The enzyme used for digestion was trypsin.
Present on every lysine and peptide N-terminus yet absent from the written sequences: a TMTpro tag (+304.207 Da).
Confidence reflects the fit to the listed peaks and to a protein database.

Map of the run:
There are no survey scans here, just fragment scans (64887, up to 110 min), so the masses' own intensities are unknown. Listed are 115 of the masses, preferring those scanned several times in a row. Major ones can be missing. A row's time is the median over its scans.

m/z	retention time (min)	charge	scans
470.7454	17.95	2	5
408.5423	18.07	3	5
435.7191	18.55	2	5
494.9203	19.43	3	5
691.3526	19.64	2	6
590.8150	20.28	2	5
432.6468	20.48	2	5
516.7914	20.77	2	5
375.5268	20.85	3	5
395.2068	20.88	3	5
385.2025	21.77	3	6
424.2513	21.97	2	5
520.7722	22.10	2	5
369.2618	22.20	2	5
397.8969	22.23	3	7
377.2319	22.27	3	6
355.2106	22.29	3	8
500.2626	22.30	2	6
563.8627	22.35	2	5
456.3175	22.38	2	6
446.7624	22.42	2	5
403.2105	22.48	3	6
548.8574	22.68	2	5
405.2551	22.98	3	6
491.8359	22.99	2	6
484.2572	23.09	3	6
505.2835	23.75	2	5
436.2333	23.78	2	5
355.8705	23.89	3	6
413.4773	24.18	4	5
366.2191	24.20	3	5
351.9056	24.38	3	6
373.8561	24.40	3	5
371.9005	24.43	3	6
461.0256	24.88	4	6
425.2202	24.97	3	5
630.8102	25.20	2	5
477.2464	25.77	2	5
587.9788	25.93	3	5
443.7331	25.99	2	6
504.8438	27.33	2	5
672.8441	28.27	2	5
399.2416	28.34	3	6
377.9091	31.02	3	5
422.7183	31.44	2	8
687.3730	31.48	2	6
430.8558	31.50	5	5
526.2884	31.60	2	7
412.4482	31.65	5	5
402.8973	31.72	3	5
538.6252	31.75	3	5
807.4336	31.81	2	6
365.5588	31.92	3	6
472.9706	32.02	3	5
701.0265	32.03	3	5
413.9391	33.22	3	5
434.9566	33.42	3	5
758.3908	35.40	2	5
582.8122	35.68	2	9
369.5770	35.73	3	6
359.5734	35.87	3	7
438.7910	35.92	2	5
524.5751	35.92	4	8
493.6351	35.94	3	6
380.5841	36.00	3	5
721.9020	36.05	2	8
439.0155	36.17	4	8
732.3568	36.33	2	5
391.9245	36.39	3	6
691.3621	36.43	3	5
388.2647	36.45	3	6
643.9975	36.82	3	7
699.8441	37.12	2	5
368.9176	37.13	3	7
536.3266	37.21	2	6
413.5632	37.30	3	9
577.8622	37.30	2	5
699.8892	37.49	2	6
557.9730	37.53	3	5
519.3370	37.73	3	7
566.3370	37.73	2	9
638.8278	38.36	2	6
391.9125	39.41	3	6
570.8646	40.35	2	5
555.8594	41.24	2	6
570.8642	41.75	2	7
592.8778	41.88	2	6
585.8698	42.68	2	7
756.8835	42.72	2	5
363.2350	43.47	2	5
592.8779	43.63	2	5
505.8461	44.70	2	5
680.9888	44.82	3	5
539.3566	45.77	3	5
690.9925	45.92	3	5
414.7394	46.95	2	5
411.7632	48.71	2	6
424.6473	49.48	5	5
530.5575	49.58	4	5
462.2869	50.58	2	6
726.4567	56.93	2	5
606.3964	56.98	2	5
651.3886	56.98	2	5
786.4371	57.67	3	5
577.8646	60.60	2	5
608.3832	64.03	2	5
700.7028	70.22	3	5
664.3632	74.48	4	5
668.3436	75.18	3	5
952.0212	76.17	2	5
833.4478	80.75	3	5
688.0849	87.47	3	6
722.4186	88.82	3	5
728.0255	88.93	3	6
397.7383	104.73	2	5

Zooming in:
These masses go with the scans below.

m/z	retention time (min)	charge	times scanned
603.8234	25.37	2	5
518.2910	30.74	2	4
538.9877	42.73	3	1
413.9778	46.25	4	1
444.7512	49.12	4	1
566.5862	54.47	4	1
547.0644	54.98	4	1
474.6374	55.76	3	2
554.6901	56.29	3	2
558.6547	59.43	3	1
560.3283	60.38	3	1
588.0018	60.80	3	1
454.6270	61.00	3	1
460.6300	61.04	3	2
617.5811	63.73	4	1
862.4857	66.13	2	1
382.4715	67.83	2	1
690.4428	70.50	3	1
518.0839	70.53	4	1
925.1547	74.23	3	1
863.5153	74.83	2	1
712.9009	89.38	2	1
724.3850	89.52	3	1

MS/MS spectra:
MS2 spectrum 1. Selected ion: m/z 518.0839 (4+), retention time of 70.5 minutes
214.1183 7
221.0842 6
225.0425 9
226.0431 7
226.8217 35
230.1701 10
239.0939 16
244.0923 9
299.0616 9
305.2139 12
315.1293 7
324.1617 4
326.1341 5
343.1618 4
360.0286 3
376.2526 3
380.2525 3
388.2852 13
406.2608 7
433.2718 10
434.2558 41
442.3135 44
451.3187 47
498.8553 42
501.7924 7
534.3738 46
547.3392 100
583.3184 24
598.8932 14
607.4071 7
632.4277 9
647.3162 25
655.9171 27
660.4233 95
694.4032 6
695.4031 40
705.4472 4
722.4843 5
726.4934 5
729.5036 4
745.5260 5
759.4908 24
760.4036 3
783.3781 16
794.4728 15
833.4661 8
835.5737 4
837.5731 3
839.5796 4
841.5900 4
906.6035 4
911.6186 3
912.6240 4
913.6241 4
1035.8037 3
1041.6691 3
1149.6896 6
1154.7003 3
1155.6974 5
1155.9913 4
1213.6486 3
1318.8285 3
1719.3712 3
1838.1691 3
Rank 1: ELIVNEALKK
How sure: 0.99
Ions assigned:
- 214.1183: int VN
- 244.0923: int NE
- 305.2139: cleaved tag
- 315.1293: int NEA
- 343.1618: int VNE
- 406.2608: a1
- 434.2558: b1
- 442.3135: y2++
- 451.3187: y1
- 498.8553: y3++
- 534.3738: y4++
- 547.3392: b2
- 598.8932: y5++
- 632.4277: a3
- 655.9171: y6++
- 660.4233: b3
- 705.4472: y7++
- 759.4908: b4
Another precursor seems to contribute: TAAFVIPVM(ox)ER, 3+, precursor 518.63. Ions: y5 647.3162, b4 695.4031, y6 760.4036, b5 794.4728

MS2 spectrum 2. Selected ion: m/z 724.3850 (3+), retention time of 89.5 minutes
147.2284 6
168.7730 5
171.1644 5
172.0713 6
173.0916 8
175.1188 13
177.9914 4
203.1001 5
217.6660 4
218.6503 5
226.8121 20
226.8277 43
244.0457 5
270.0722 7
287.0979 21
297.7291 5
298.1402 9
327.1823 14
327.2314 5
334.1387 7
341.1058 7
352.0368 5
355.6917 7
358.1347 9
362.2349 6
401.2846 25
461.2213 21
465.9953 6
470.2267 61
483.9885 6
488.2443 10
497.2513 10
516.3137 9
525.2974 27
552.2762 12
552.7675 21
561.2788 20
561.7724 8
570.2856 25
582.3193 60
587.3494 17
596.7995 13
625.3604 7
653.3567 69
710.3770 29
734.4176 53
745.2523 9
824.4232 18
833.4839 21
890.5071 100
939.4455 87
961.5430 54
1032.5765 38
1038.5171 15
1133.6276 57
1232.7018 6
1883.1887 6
Rank 1: GYGAGNDVTAAGVFADLLR
How sure: 0.99
Ions assigned:
- 172.0713: int GN
- 173.0916: int TA
- 175.1188: y1
- 287.0979: int GND
- 334.1387: int FAD
- 358.1347: int AGND
- 362.2349: b1
- 401.2846: y3
- 516.3137: y4
- 525.2974: b2
- 582.3193: b3
- 587.3494: y5
- 625.3604: a4
- 653.3567: b4
- 710.3770: b5
- 734.4176: y6
- 824.4232: b6
- 833.4839: y7
- 890.5071: y8
- 939.4455: b7
- 961.5430: y9
- 1032.5765: y10
- 1038.5171: b8
- 1133.6276: y11
- 1232.7018: y12

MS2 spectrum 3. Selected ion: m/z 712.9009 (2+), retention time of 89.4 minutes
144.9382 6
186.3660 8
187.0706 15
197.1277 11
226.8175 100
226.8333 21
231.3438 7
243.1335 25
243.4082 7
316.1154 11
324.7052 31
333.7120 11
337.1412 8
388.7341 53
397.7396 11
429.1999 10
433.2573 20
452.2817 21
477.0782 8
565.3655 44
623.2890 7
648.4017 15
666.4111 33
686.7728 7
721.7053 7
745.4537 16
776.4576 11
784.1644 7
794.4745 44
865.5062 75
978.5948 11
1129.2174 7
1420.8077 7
Rank 1: FLTQALGEEI
How sure: 0.99
Ions assigned:
- 187.0706: int GE
- 243.1335: y2-H2O
- 316.1154: int GEE
- 429.1999: y4-H2O
- 452.2817: b1
- 565.3655: b2
- 648.4017: b3-H2O
- 666.4111: b3
- 776.4576: b4-H2O
- 794.4745: b4
- 865.5062: b5
- 978.5948: b6

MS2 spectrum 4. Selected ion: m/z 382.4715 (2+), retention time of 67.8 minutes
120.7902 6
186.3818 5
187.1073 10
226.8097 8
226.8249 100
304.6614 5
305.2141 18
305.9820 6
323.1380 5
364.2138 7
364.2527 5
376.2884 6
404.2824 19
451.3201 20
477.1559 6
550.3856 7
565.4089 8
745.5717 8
Rank 1: none found

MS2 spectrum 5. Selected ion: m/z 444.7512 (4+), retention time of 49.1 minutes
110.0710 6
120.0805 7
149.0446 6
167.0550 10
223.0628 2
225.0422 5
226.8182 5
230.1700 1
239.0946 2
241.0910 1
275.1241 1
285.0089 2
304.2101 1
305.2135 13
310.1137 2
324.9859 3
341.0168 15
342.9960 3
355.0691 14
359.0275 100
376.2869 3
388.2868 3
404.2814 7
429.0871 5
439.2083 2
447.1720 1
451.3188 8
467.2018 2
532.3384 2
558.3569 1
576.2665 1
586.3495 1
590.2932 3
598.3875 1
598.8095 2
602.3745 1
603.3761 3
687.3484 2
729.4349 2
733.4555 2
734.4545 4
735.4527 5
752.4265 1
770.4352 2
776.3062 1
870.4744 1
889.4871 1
Rank 1: VQAFHHGD(-h2o)FK
How sure: 0.65
Ions assigned:
- 110.0710: H immonium
- 120.0805: F immonium
- 305.2135: cleaved tag
- 376.2869: a1
- 404.2814: b1
- 451.3188: y1
- 532.3384: b2
- 586.3495: b3-NH3
- 598.3875: y2
- 603.3761: b3
- 752.4265: y4
- 870.4744: b5-NH3
- 889.4871: y5

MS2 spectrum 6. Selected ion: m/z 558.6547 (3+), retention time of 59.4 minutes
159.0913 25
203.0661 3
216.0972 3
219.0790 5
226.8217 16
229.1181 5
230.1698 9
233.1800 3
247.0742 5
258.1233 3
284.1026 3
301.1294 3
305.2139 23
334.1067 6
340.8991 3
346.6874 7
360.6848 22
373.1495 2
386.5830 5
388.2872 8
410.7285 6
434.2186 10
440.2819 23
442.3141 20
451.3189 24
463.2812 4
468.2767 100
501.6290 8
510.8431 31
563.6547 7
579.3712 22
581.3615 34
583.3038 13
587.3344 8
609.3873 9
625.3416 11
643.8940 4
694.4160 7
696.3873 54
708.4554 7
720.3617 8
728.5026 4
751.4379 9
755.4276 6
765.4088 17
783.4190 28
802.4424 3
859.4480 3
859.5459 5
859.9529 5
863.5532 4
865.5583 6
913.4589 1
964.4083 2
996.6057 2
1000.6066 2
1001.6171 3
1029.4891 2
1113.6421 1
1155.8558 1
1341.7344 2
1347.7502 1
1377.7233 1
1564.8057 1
Rank 1: DYHFVVSAK
How sure: 0.90
Ions assigned:
- 305.2139: cleaved tag
- 360.6848: b3++
- 434.2186: b4++
- 451.3189: y1
- 583.3038: b2
- 609.3873: y3
- 708.4554: y4
- 720.3617: b3

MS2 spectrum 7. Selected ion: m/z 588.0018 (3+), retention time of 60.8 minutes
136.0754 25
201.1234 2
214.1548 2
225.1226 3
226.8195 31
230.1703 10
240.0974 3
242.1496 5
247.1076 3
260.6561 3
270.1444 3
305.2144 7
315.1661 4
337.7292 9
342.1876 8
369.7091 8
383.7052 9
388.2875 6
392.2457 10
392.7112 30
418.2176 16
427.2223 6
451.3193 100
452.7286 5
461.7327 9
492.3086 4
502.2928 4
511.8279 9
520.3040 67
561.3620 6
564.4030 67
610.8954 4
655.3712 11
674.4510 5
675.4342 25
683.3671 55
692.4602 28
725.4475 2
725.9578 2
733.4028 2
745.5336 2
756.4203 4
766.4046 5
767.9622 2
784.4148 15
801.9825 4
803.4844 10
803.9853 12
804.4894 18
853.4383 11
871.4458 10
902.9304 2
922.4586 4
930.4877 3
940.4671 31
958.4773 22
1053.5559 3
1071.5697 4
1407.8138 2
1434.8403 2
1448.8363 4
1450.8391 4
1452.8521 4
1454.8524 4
Rank 1: unknown

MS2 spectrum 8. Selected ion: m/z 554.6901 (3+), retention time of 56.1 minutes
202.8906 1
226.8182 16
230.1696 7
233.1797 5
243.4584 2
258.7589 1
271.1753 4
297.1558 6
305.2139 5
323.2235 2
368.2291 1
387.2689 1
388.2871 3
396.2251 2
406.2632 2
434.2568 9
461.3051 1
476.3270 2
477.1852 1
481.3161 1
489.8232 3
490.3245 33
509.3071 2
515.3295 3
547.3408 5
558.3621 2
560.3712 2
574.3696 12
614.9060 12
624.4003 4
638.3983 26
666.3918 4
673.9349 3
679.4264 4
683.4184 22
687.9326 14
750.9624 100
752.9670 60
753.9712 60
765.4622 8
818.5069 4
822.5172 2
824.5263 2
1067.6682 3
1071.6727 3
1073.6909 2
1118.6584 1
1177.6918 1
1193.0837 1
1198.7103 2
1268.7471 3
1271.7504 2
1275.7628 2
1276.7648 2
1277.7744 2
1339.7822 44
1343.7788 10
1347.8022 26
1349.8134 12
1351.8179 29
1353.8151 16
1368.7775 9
Rank 1: ELKPAQVLR
How sure: 0.99
Ions assigned:
- 271.1753: y2-NH3
- 297.1558: int PAQ
- 305.2139: cleaved tag
- 387.2689: y3
- 396.2251: int PAQV
- 406.2632: a1
- 434.2568: b1
- 481.3161: b3-H2O++
- 490.3245: b3++
- 509.3071: int PAQVL
- 515.3295: y4
- 547.3408: b2
- 558.3621: y7++
- 574.3696: b5++
- 614.9060: y8++
- 638.3983: b6++
- 666.3918: y6-NH3
- 683.4184: y6
- 687.9326: b7++

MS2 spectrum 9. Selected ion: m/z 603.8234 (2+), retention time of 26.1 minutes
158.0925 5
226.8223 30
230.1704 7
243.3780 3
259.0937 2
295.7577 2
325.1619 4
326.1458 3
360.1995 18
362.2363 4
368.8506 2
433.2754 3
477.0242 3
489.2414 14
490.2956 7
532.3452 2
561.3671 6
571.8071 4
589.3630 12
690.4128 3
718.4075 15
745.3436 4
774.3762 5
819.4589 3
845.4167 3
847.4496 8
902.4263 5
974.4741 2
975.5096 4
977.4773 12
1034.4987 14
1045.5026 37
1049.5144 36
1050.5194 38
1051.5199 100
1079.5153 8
Rank 1: GAGVEEQGR
How sure: 0.99
Ions assigned:
- 158.0925: y1-NH3
- 360.1995: y3
- 362.2363: b1
- 433.2754: b2
- 489.2414: y4
- 490.2956: b3
- 561.3671: a4
- 589.3630: b4
- 690.4128: a5
- 718.4075: b5
- 774.3762: y7
- 819.4589: a6
- 845.4167: y8
- 847.4496: b6
- 975.5096: b7

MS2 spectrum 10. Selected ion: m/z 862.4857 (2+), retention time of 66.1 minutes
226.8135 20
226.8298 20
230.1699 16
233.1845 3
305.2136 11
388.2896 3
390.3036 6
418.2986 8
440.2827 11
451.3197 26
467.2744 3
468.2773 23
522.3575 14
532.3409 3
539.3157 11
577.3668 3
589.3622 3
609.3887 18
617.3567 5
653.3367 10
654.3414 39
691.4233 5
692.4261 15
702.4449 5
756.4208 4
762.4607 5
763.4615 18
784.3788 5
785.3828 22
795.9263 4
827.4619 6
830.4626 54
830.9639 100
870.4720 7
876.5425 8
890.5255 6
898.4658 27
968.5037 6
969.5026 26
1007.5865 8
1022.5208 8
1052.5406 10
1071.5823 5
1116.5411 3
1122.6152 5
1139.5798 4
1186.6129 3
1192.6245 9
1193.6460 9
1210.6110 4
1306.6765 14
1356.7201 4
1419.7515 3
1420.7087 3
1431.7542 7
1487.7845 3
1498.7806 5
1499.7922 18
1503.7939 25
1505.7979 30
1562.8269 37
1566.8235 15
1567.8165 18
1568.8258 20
Rank 1: INGITSPNAYTLR
How sure: 0.90
Ions assigned:
- 305.2136: cleaved tag
- 390.3036: a1
- 418.2986: b1
- 532.3409: b2
- 589.3622: b3
- 702.4449: b4
- 890.5255: b6
- 1022.5208: y9
- 1192.6245: y11
- 1306.6765: y12
- 1419.7515: b11-NH3
Another precursor seems to contribute: YADMLAM(ox)SAK, 2+, precursor 862.96. Ions: y1 451.3197, y2 522.3575, b2 539.3157, y3 609.3887, b3 654.3414, y4 756.4208, b4 785.3828, y5 827.4619, b5 898.4658, b6 969.5026, y7 1071.5823, b7 1116.5411, y8 1186.6129

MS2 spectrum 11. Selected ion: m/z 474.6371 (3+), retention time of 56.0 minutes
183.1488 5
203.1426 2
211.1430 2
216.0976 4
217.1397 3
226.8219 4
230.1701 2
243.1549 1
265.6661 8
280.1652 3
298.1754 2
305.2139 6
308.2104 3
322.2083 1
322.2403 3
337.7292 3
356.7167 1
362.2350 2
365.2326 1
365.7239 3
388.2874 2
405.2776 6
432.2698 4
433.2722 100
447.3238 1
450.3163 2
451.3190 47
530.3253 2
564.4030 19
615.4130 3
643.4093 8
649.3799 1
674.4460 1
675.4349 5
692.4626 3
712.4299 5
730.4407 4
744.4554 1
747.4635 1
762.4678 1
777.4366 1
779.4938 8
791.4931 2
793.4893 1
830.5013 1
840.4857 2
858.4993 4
Rank 1: QPLSQIK
How sure: 0.99
Ions assigned:
- 183.1488: int PL-CO
- 211.1430: int PL
- 216.0976: int SQ
- 280.1652: int PLS-H2O
- 298.1754: int PLS
- 305.2139: cleaved tag
- 405.2776: a1
- 433.2722: b1
- 451.3190: y1
- 530.3253: b2
- 564.4030: y2
- 615.4130: a3
- 643.4093: b3
- 675.4349: y3-NH3
- 692.4626: y3
- 712.4299: b4-H2O
- 730.4407: b4
- 762.4678: y4-NH3
- 779.4938: y4
- 830.5013: a5
- 840.4857: b5-H2O
- 858.4993: b5

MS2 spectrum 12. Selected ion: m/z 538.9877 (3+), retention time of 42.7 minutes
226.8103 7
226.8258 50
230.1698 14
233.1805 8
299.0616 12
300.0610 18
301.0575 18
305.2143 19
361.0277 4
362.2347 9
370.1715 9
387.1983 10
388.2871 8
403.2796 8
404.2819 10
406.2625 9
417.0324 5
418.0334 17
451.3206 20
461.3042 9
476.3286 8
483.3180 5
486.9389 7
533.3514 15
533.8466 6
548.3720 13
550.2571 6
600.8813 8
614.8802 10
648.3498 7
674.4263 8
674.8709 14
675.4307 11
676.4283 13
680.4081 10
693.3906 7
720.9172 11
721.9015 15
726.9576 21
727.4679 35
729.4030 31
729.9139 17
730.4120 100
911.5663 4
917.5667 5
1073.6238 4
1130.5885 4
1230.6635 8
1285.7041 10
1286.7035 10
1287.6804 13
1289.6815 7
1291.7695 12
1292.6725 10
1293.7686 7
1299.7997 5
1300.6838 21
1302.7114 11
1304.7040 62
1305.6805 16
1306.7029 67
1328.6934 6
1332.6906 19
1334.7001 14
Rank 1: TLKNYPDR
How sure: 0.65
Ions assigned:
- 305.2143: cleaved tag
- 370.1715: y3-NH3
- 387.1983: y3
- 406.2625: b1
- 476.3286: b3++
- 533.3514: b4++
- 550.2571: y4
- 614.8802: b5++
- 720.9172: b7++

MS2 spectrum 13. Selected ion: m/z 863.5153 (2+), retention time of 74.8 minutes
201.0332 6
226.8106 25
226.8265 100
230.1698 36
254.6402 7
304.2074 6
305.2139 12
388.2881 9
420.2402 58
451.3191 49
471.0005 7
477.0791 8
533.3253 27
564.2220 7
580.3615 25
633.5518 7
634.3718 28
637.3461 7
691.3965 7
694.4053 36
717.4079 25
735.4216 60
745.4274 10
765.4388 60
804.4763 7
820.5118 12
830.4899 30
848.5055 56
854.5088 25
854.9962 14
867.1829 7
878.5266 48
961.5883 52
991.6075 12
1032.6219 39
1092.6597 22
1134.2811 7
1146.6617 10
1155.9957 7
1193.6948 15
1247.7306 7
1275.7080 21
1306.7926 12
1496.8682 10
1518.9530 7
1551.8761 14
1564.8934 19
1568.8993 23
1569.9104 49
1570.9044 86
Rank 1: DITTILANEK
How sure: 0.99
Ions assigned:
- 305.2139: cleaved tag
- 420.2402: b1
- 451.3191: y1
- 533.3253: b2
- 580.3615: y2
- 634.3718: b3
- 694.4053: y3
- 717.4079: b4-H2O
- 735.4216: b4
- 765.4388: y4
- 820.5118: a5
- 830.4899: b5-H2O
- 848.5055: b5
- 854.5088: parent-H2O++
- 854.9962: parent-NH3++
- 878.5266: y5
- 961.5883: b6
- 991.6075: y6
- 1032.6219: b7
- 1092.6597: y7
- 1146.6617: b8
- 1193.6948: y8
- 1275.7080: b9
- 1306.7926: y9

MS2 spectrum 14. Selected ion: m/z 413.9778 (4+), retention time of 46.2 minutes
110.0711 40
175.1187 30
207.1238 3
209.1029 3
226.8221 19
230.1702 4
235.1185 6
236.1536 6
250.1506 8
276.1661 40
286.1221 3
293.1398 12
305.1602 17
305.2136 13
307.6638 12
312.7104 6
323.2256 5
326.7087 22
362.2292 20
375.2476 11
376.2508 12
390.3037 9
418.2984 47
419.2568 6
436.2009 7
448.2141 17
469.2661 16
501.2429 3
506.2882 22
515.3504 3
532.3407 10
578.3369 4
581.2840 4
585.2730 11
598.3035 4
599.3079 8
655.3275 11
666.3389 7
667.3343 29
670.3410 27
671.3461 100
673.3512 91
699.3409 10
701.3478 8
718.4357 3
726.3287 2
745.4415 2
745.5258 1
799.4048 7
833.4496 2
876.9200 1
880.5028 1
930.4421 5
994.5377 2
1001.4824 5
Rank 1: IPHAMTLHGDTR
How sure: 0.99
Ions assigned:
- 110.0711: H immonium
- 175.1187: y1
- 276.1661: y2
- 293.1398: y5++
- 305.2136: cleaved tag
- 326.7087: b3++
- 362.2292: b4++
- 390.3037: a1
- 418.2984: b1
- 448.2141: y4
- 469.2661: b6-H2O++
- 501.2429: y9++
- 515.3504: b2
- 585.2730: y5
- 799.4048: y7
- 930.4421: y8
- 1001.4824: y9

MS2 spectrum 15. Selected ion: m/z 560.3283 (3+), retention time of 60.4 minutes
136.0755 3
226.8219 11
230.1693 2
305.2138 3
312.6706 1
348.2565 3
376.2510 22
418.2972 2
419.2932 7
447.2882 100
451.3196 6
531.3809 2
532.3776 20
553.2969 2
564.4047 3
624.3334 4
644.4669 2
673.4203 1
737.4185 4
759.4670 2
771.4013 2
Rank 1: M(ox)TALYSQIK
How sure: 0.90
Ions assigned:
- 136.0755: Y immonium
- 305.2138: cleaved tag
- 451.3196: y1
- 553.2969: b2
- 564.4047: y2
- 624.3334: b3
- 673.4203: b4-CH4SO
- 737.4185: b4

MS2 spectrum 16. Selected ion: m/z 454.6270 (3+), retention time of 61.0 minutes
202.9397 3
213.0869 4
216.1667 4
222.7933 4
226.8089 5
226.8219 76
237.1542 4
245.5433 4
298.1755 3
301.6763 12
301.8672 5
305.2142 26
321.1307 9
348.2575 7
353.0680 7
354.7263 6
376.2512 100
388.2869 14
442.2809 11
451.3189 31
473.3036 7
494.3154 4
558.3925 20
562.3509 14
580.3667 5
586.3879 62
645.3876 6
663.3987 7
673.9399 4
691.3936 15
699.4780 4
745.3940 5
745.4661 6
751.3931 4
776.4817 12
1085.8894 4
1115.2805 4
Rank 1: APLIT(-h2o)EK
How sure: 0.80
Other contenders: APLITE(-h2o)K, probability 0.10
Localization is not certain.
Ions assigned under the best match:
- 213.0869: int T(-h2o)E
- 305.2142: cleaved tag
- 348.2575: a1
- 376.2512: b1
- 451.3189: y1
- 473.3036: b2
- 558.3925: a3
- 562.3509: y2-H2O
- 580.3667: y2
- 586.3879: b3
- 645.3876: y3-H2O
- 663.3987: y3
- 699.4780: b4
- 776.4817: y4

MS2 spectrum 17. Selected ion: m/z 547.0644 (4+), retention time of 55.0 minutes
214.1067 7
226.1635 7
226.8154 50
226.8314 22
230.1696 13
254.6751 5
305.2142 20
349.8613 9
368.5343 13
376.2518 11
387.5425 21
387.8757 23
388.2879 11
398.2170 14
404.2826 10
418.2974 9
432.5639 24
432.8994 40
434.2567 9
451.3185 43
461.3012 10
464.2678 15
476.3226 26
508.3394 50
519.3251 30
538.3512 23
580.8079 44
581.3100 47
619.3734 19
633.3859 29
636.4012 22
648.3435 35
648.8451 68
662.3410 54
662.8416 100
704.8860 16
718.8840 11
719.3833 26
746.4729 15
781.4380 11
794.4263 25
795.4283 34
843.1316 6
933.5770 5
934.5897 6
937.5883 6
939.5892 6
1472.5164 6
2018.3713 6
Rank 1: ERFATHGGYLLQGK
How sure: 0.99
Ions assigned:
- 226.1635: y1++
- 254.6751: y2++
- 305.2142: cleaved tag
- 368.5343: b7+++
- 387.5425: b8+++
- 387.8757: b8+++ M+1
- 434.2567: b1
- 451.3185: y1
- 508.3394: y2
- 580.8079: b8++
- 581.3100: b8++ M+1
- 619.3734: y3-NH3
- 636.4012: y3
- 662.3410: b9++
- 718.8840: b10++

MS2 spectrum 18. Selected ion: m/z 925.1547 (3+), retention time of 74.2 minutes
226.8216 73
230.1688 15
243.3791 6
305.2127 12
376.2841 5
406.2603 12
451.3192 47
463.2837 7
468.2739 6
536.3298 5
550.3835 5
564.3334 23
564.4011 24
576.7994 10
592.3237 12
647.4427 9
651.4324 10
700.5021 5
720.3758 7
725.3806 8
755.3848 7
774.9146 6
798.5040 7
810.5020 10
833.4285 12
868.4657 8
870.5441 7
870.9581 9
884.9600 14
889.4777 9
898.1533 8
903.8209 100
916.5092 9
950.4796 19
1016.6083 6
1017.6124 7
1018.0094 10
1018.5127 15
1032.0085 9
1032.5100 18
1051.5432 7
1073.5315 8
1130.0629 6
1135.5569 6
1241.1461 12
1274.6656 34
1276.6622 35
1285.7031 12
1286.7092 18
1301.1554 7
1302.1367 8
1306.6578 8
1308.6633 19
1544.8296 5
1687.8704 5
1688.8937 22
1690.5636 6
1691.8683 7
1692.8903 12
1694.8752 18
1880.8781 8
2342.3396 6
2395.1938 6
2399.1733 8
Rank 1: TGEQFERPVTVGYMYM(ox)LK
How sure: 0.98
Ions assigned:
- 305.2127: cleaved tag
- 406.2603: b1
- 451.3192: y1
- 463.2837: b2
- 564.3334: a3
- 564.4011: y2
- 576.7994: b7++
- 592.3237: b3
- 647.4427: y3-CH4SO
- 720.3758: b4
- 725.3806: b10++
- 774.9146: b11++
- 810.5020: y4-CH4SO
- 884.9600: b13++
- 889.4777: y12++
- 903.8209: parent-CH4SO+++
- 950.4796: b14++
- 1032.0085: b15++
- 1032.5100: b15++ M+1
- 1135.5569: b7-NH3
Another precursor seems to contribute: TGTPGDFAFTVK, 2+, precursor 925.02. Ions: y2 550.3835, y3 651.4324, y4 798.5040, b6 833.4285, y6 1016.6083, y9 1285.7031

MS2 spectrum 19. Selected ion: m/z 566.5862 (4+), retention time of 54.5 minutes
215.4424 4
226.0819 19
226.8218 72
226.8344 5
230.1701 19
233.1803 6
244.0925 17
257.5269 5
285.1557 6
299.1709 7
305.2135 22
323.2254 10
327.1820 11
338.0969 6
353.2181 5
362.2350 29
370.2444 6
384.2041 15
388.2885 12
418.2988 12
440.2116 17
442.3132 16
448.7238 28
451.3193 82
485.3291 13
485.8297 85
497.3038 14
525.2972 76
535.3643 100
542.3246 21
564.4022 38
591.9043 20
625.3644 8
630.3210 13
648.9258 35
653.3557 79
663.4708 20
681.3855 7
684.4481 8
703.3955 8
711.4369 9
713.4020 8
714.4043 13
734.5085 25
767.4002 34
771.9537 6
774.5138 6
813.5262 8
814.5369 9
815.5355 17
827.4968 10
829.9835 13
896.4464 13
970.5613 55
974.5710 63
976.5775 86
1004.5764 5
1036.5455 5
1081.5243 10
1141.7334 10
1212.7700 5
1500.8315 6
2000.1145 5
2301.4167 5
Rank 1: GYQNEANLVSKK
How sure: 0.99
Ions assigned:
- 226.0819: int NE-H2O
- 244.0925: int NE
- 299.1709: int ANL
- 305.2135: cleaved tag
- 362.2350: b1
- 442.3132: y2++
- 451.3193: y1
- 485.8297: y3++
- 497.3038: a2
- 525.2972: b2
- 535.3643: y4++
- 591.9043: y5++
- 625.3644: a3
- 648.9258: y6++
- 653.3557: b3
- 684.4481: y7++
- 767.4002: b4
- 896.4464: b5
- 1081.5243: b7

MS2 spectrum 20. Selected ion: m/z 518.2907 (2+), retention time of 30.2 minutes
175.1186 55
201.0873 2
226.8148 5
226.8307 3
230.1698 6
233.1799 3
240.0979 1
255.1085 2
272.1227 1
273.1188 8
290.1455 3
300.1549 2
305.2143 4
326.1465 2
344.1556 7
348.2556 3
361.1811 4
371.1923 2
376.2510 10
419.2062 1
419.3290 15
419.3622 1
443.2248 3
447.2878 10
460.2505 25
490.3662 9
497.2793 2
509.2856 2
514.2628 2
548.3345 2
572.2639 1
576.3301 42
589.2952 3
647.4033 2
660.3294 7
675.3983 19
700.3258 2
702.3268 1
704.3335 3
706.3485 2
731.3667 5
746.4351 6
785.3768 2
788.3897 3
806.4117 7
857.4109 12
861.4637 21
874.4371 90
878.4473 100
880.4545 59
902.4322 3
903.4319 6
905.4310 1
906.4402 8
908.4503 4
Rank 1: AAEVADR
How sure: 0.99
Ions assigned:
- 175.1186: y1
- 273.1188: y2-NH3
- 290.1455: y2
- 300.1549: int AEV
- 305.2143: cleaved tag
- 344.1556: y3-NH3
- 348.2556: a1
- 361.1811: y3
- 371.1923: int AEVA
- 376.2510: b1
- 443.2248: y4-NH3
- 447.2878: b2
- 460.2505: y4
- 509.2856: parent-H2O++
- 548.3345: a3
- 572.2639: y5-NH3
- 576.3301: b3
- 589.2952: y5
- 647.4033: a4
- 660.3294: y6
- 675.3983: b4
- 746.4351: b5
- 861.4637: b6

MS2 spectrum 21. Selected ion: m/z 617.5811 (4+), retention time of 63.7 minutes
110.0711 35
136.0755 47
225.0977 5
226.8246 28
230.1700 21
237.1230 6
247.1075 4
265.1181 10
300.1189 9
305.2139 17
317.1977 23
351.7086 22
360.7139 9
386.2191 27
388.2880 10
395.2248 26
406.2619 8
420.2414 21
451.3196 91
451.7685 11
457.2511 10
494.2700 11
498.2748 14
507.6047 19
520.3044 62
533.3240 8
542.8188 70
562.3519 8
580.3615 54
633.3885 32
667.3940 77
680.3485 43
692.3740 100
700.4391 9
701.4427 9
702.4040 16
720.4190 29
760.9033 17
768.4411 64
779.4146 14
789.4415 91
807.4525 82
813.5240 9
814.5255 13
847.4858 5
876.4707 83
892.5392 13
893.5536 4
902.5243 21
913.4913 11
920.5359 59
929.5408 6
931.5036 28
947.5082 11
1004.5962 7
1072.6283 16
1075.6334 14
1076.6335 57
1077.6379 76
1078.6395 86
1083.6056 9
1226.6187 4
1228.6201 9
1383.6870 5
Rank 1: SMEKPSDHAPVWATFR
How sure: 0.90
Ions assigned:
- 110.0711: H immonium
- 300.1189: int PSD
- 305.2139: cleaved tag
- 494.2700: y4
- 507.6047: b8+++
- 542.8188: b4++
- 680.3485: y5
- 692.3740: b7++
- 760.9033: b8++
- 779.4146: y6
- 876.4707: y7
- 947.5082: y8
- 1383.6870: y12
Another precursor seems to contribute: TNLSSLYTSEK, 3+, precursor 617.68. Ions: y1 451.3196, b2 520.3044, y2 580.3615, b3 633.3885, y3 667.3940, b4 720.4190, y4 768.4411, b5 807.4525, b6 920.5359, y5 931.5036, b7 1083.6056

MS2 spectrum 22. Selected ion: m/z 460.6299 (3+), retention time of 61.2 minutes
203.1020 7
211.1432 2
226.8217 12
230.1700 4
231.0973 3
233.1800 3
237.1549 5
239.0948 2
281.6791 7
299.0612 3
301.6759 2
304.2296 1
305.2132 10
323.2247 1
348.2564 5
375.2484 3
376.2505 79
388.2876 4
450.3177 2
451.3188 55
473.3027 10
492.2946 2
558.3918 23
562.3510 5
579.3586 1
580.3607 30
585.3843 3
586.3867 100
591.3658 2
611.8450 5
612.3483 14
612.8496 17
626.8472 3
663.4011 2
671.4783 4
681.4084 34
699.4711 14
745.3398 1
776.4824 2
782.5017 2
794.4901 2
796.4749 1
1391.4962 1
Rank 1: APLITEK
How sure: 0.99
Ions assigned:
- 203.1020: int TE-CO
- 211.1432: int PL
- 231.0973: int TE
- 281.6791: y2-H2O++
- 305.2132: cleaved tag
- 348.2564: a1
- 376.2505: b1
- 451.3188: y1
- 473.3027: b2
- 558.3918: a3
- 562.3510: y2-H2O
- 580.3607: y2
- 586.3867: b3
- 663.4011: y3-H2O
- 671.4783: a4
- 681.4084: y3
- 699.4711: b4
- 776.4824: y4-H2O
- 782.5017: b5-H2O
- 794.4901: y4

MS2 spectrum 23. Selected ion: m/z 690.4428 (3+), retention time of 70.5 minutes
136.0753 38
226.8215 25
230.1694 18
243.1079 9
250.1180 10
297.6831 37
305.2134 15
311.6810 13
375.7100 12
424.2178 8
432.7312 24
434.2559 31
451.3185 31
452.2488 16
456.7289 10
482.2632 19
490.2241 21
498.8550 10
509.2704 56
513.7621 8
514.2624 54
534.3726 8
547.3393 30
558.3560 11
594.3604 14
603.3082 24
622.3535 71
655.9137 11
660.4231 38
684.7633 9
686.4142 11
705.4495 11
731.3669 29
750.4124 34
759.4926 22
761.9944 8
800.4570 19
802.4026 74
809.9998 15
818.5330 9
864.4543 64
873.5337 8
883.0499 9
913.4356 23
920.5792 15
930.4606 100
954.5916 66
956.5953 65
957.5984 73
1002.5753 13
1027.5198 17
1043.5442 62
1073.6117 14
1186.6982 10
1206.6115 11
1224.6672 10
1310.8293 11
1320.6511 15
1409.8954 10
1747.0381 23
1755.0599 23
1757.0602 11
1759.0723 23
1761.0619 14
The same neutral mass as scan 1, at another charge and at about the same time. Shared peaks include scan 1's b2, b3, b4, y1, y3++, y4++, y6++ and y7++.
Rank 1: ELIVNEALKK
How sure: 0.99
Ions assigned:
- 305.2134: cleaved tag
- 434.2559: b1
- 451.3185: y1
- 498.8550: y3++
- 534.3726: y4++
- 547.3393: b2
- 655.9137: y6++
- 660.4231: b3
- 684.7633: parent-NH3+++
- 705.4495: y7++
- 759.4926: b4
- 761.9944: y8++
- 809.9998: b9++
- 818.5330: y9++
- 873.5337: b5
- 1002.5753: b6
- 1073.6117: b7
- 1186.6982: b8
- 1310.8293: y6
- 1409.8954: y7
Another precursor seems to contribute: M(ox)GLQNYLQAQIREEG, 3+, precursor 690.69. Ions: y4 490.2241, b2 509.2704, y5 603.3082, b3 622.3535, y6 731.3669, b4 750.4124, y7 802.4026, b5 864.4543, y8 930.4606, b6 1027.5198, y9 1043.5442, y10 1206.6115, y11 1320.6511

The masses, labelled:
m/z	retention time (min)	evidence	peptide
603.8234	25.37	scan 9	GAGVEEQGR
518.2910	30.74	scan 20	AAEVADR
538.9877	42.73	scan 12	TLKNYPDR (uncertain)
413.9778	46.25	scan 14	IPHAMTLHGDTR
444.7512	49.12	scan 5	VQAFHHGD(-h2o)FK (uncertain)
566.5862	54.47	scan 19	GYQNEANLVSKK
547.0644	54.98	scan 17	ERFATHGGYLLQGK
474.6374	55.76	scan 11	QPLSQIK
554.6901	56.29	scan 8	ELKPAQVLR
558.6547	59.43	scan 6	DYHFVVSAK
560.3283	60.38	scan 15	M(ox)TALYSQIK
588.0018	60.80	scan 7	unknown
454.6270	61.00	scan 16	APLIT(-h2o)EK (site uncertain)
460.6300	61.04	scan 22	APLITEK
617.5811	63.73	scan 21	SMEKPSDHAPVWATFR
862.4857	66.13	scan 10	INGITSPNAYTLR
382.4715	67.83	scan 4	unknown
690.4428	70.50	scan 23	ELIVNEALKK
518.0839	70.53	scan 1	ELIVNEALKK
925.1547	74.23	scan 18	TGEQFERPVTVGYMYM(ox)LK
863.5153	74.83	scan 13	DITTILANEK
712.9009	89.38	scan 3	FLTQALGEEI
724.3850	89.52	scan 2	GYGAGNDVTAAGVFADLLR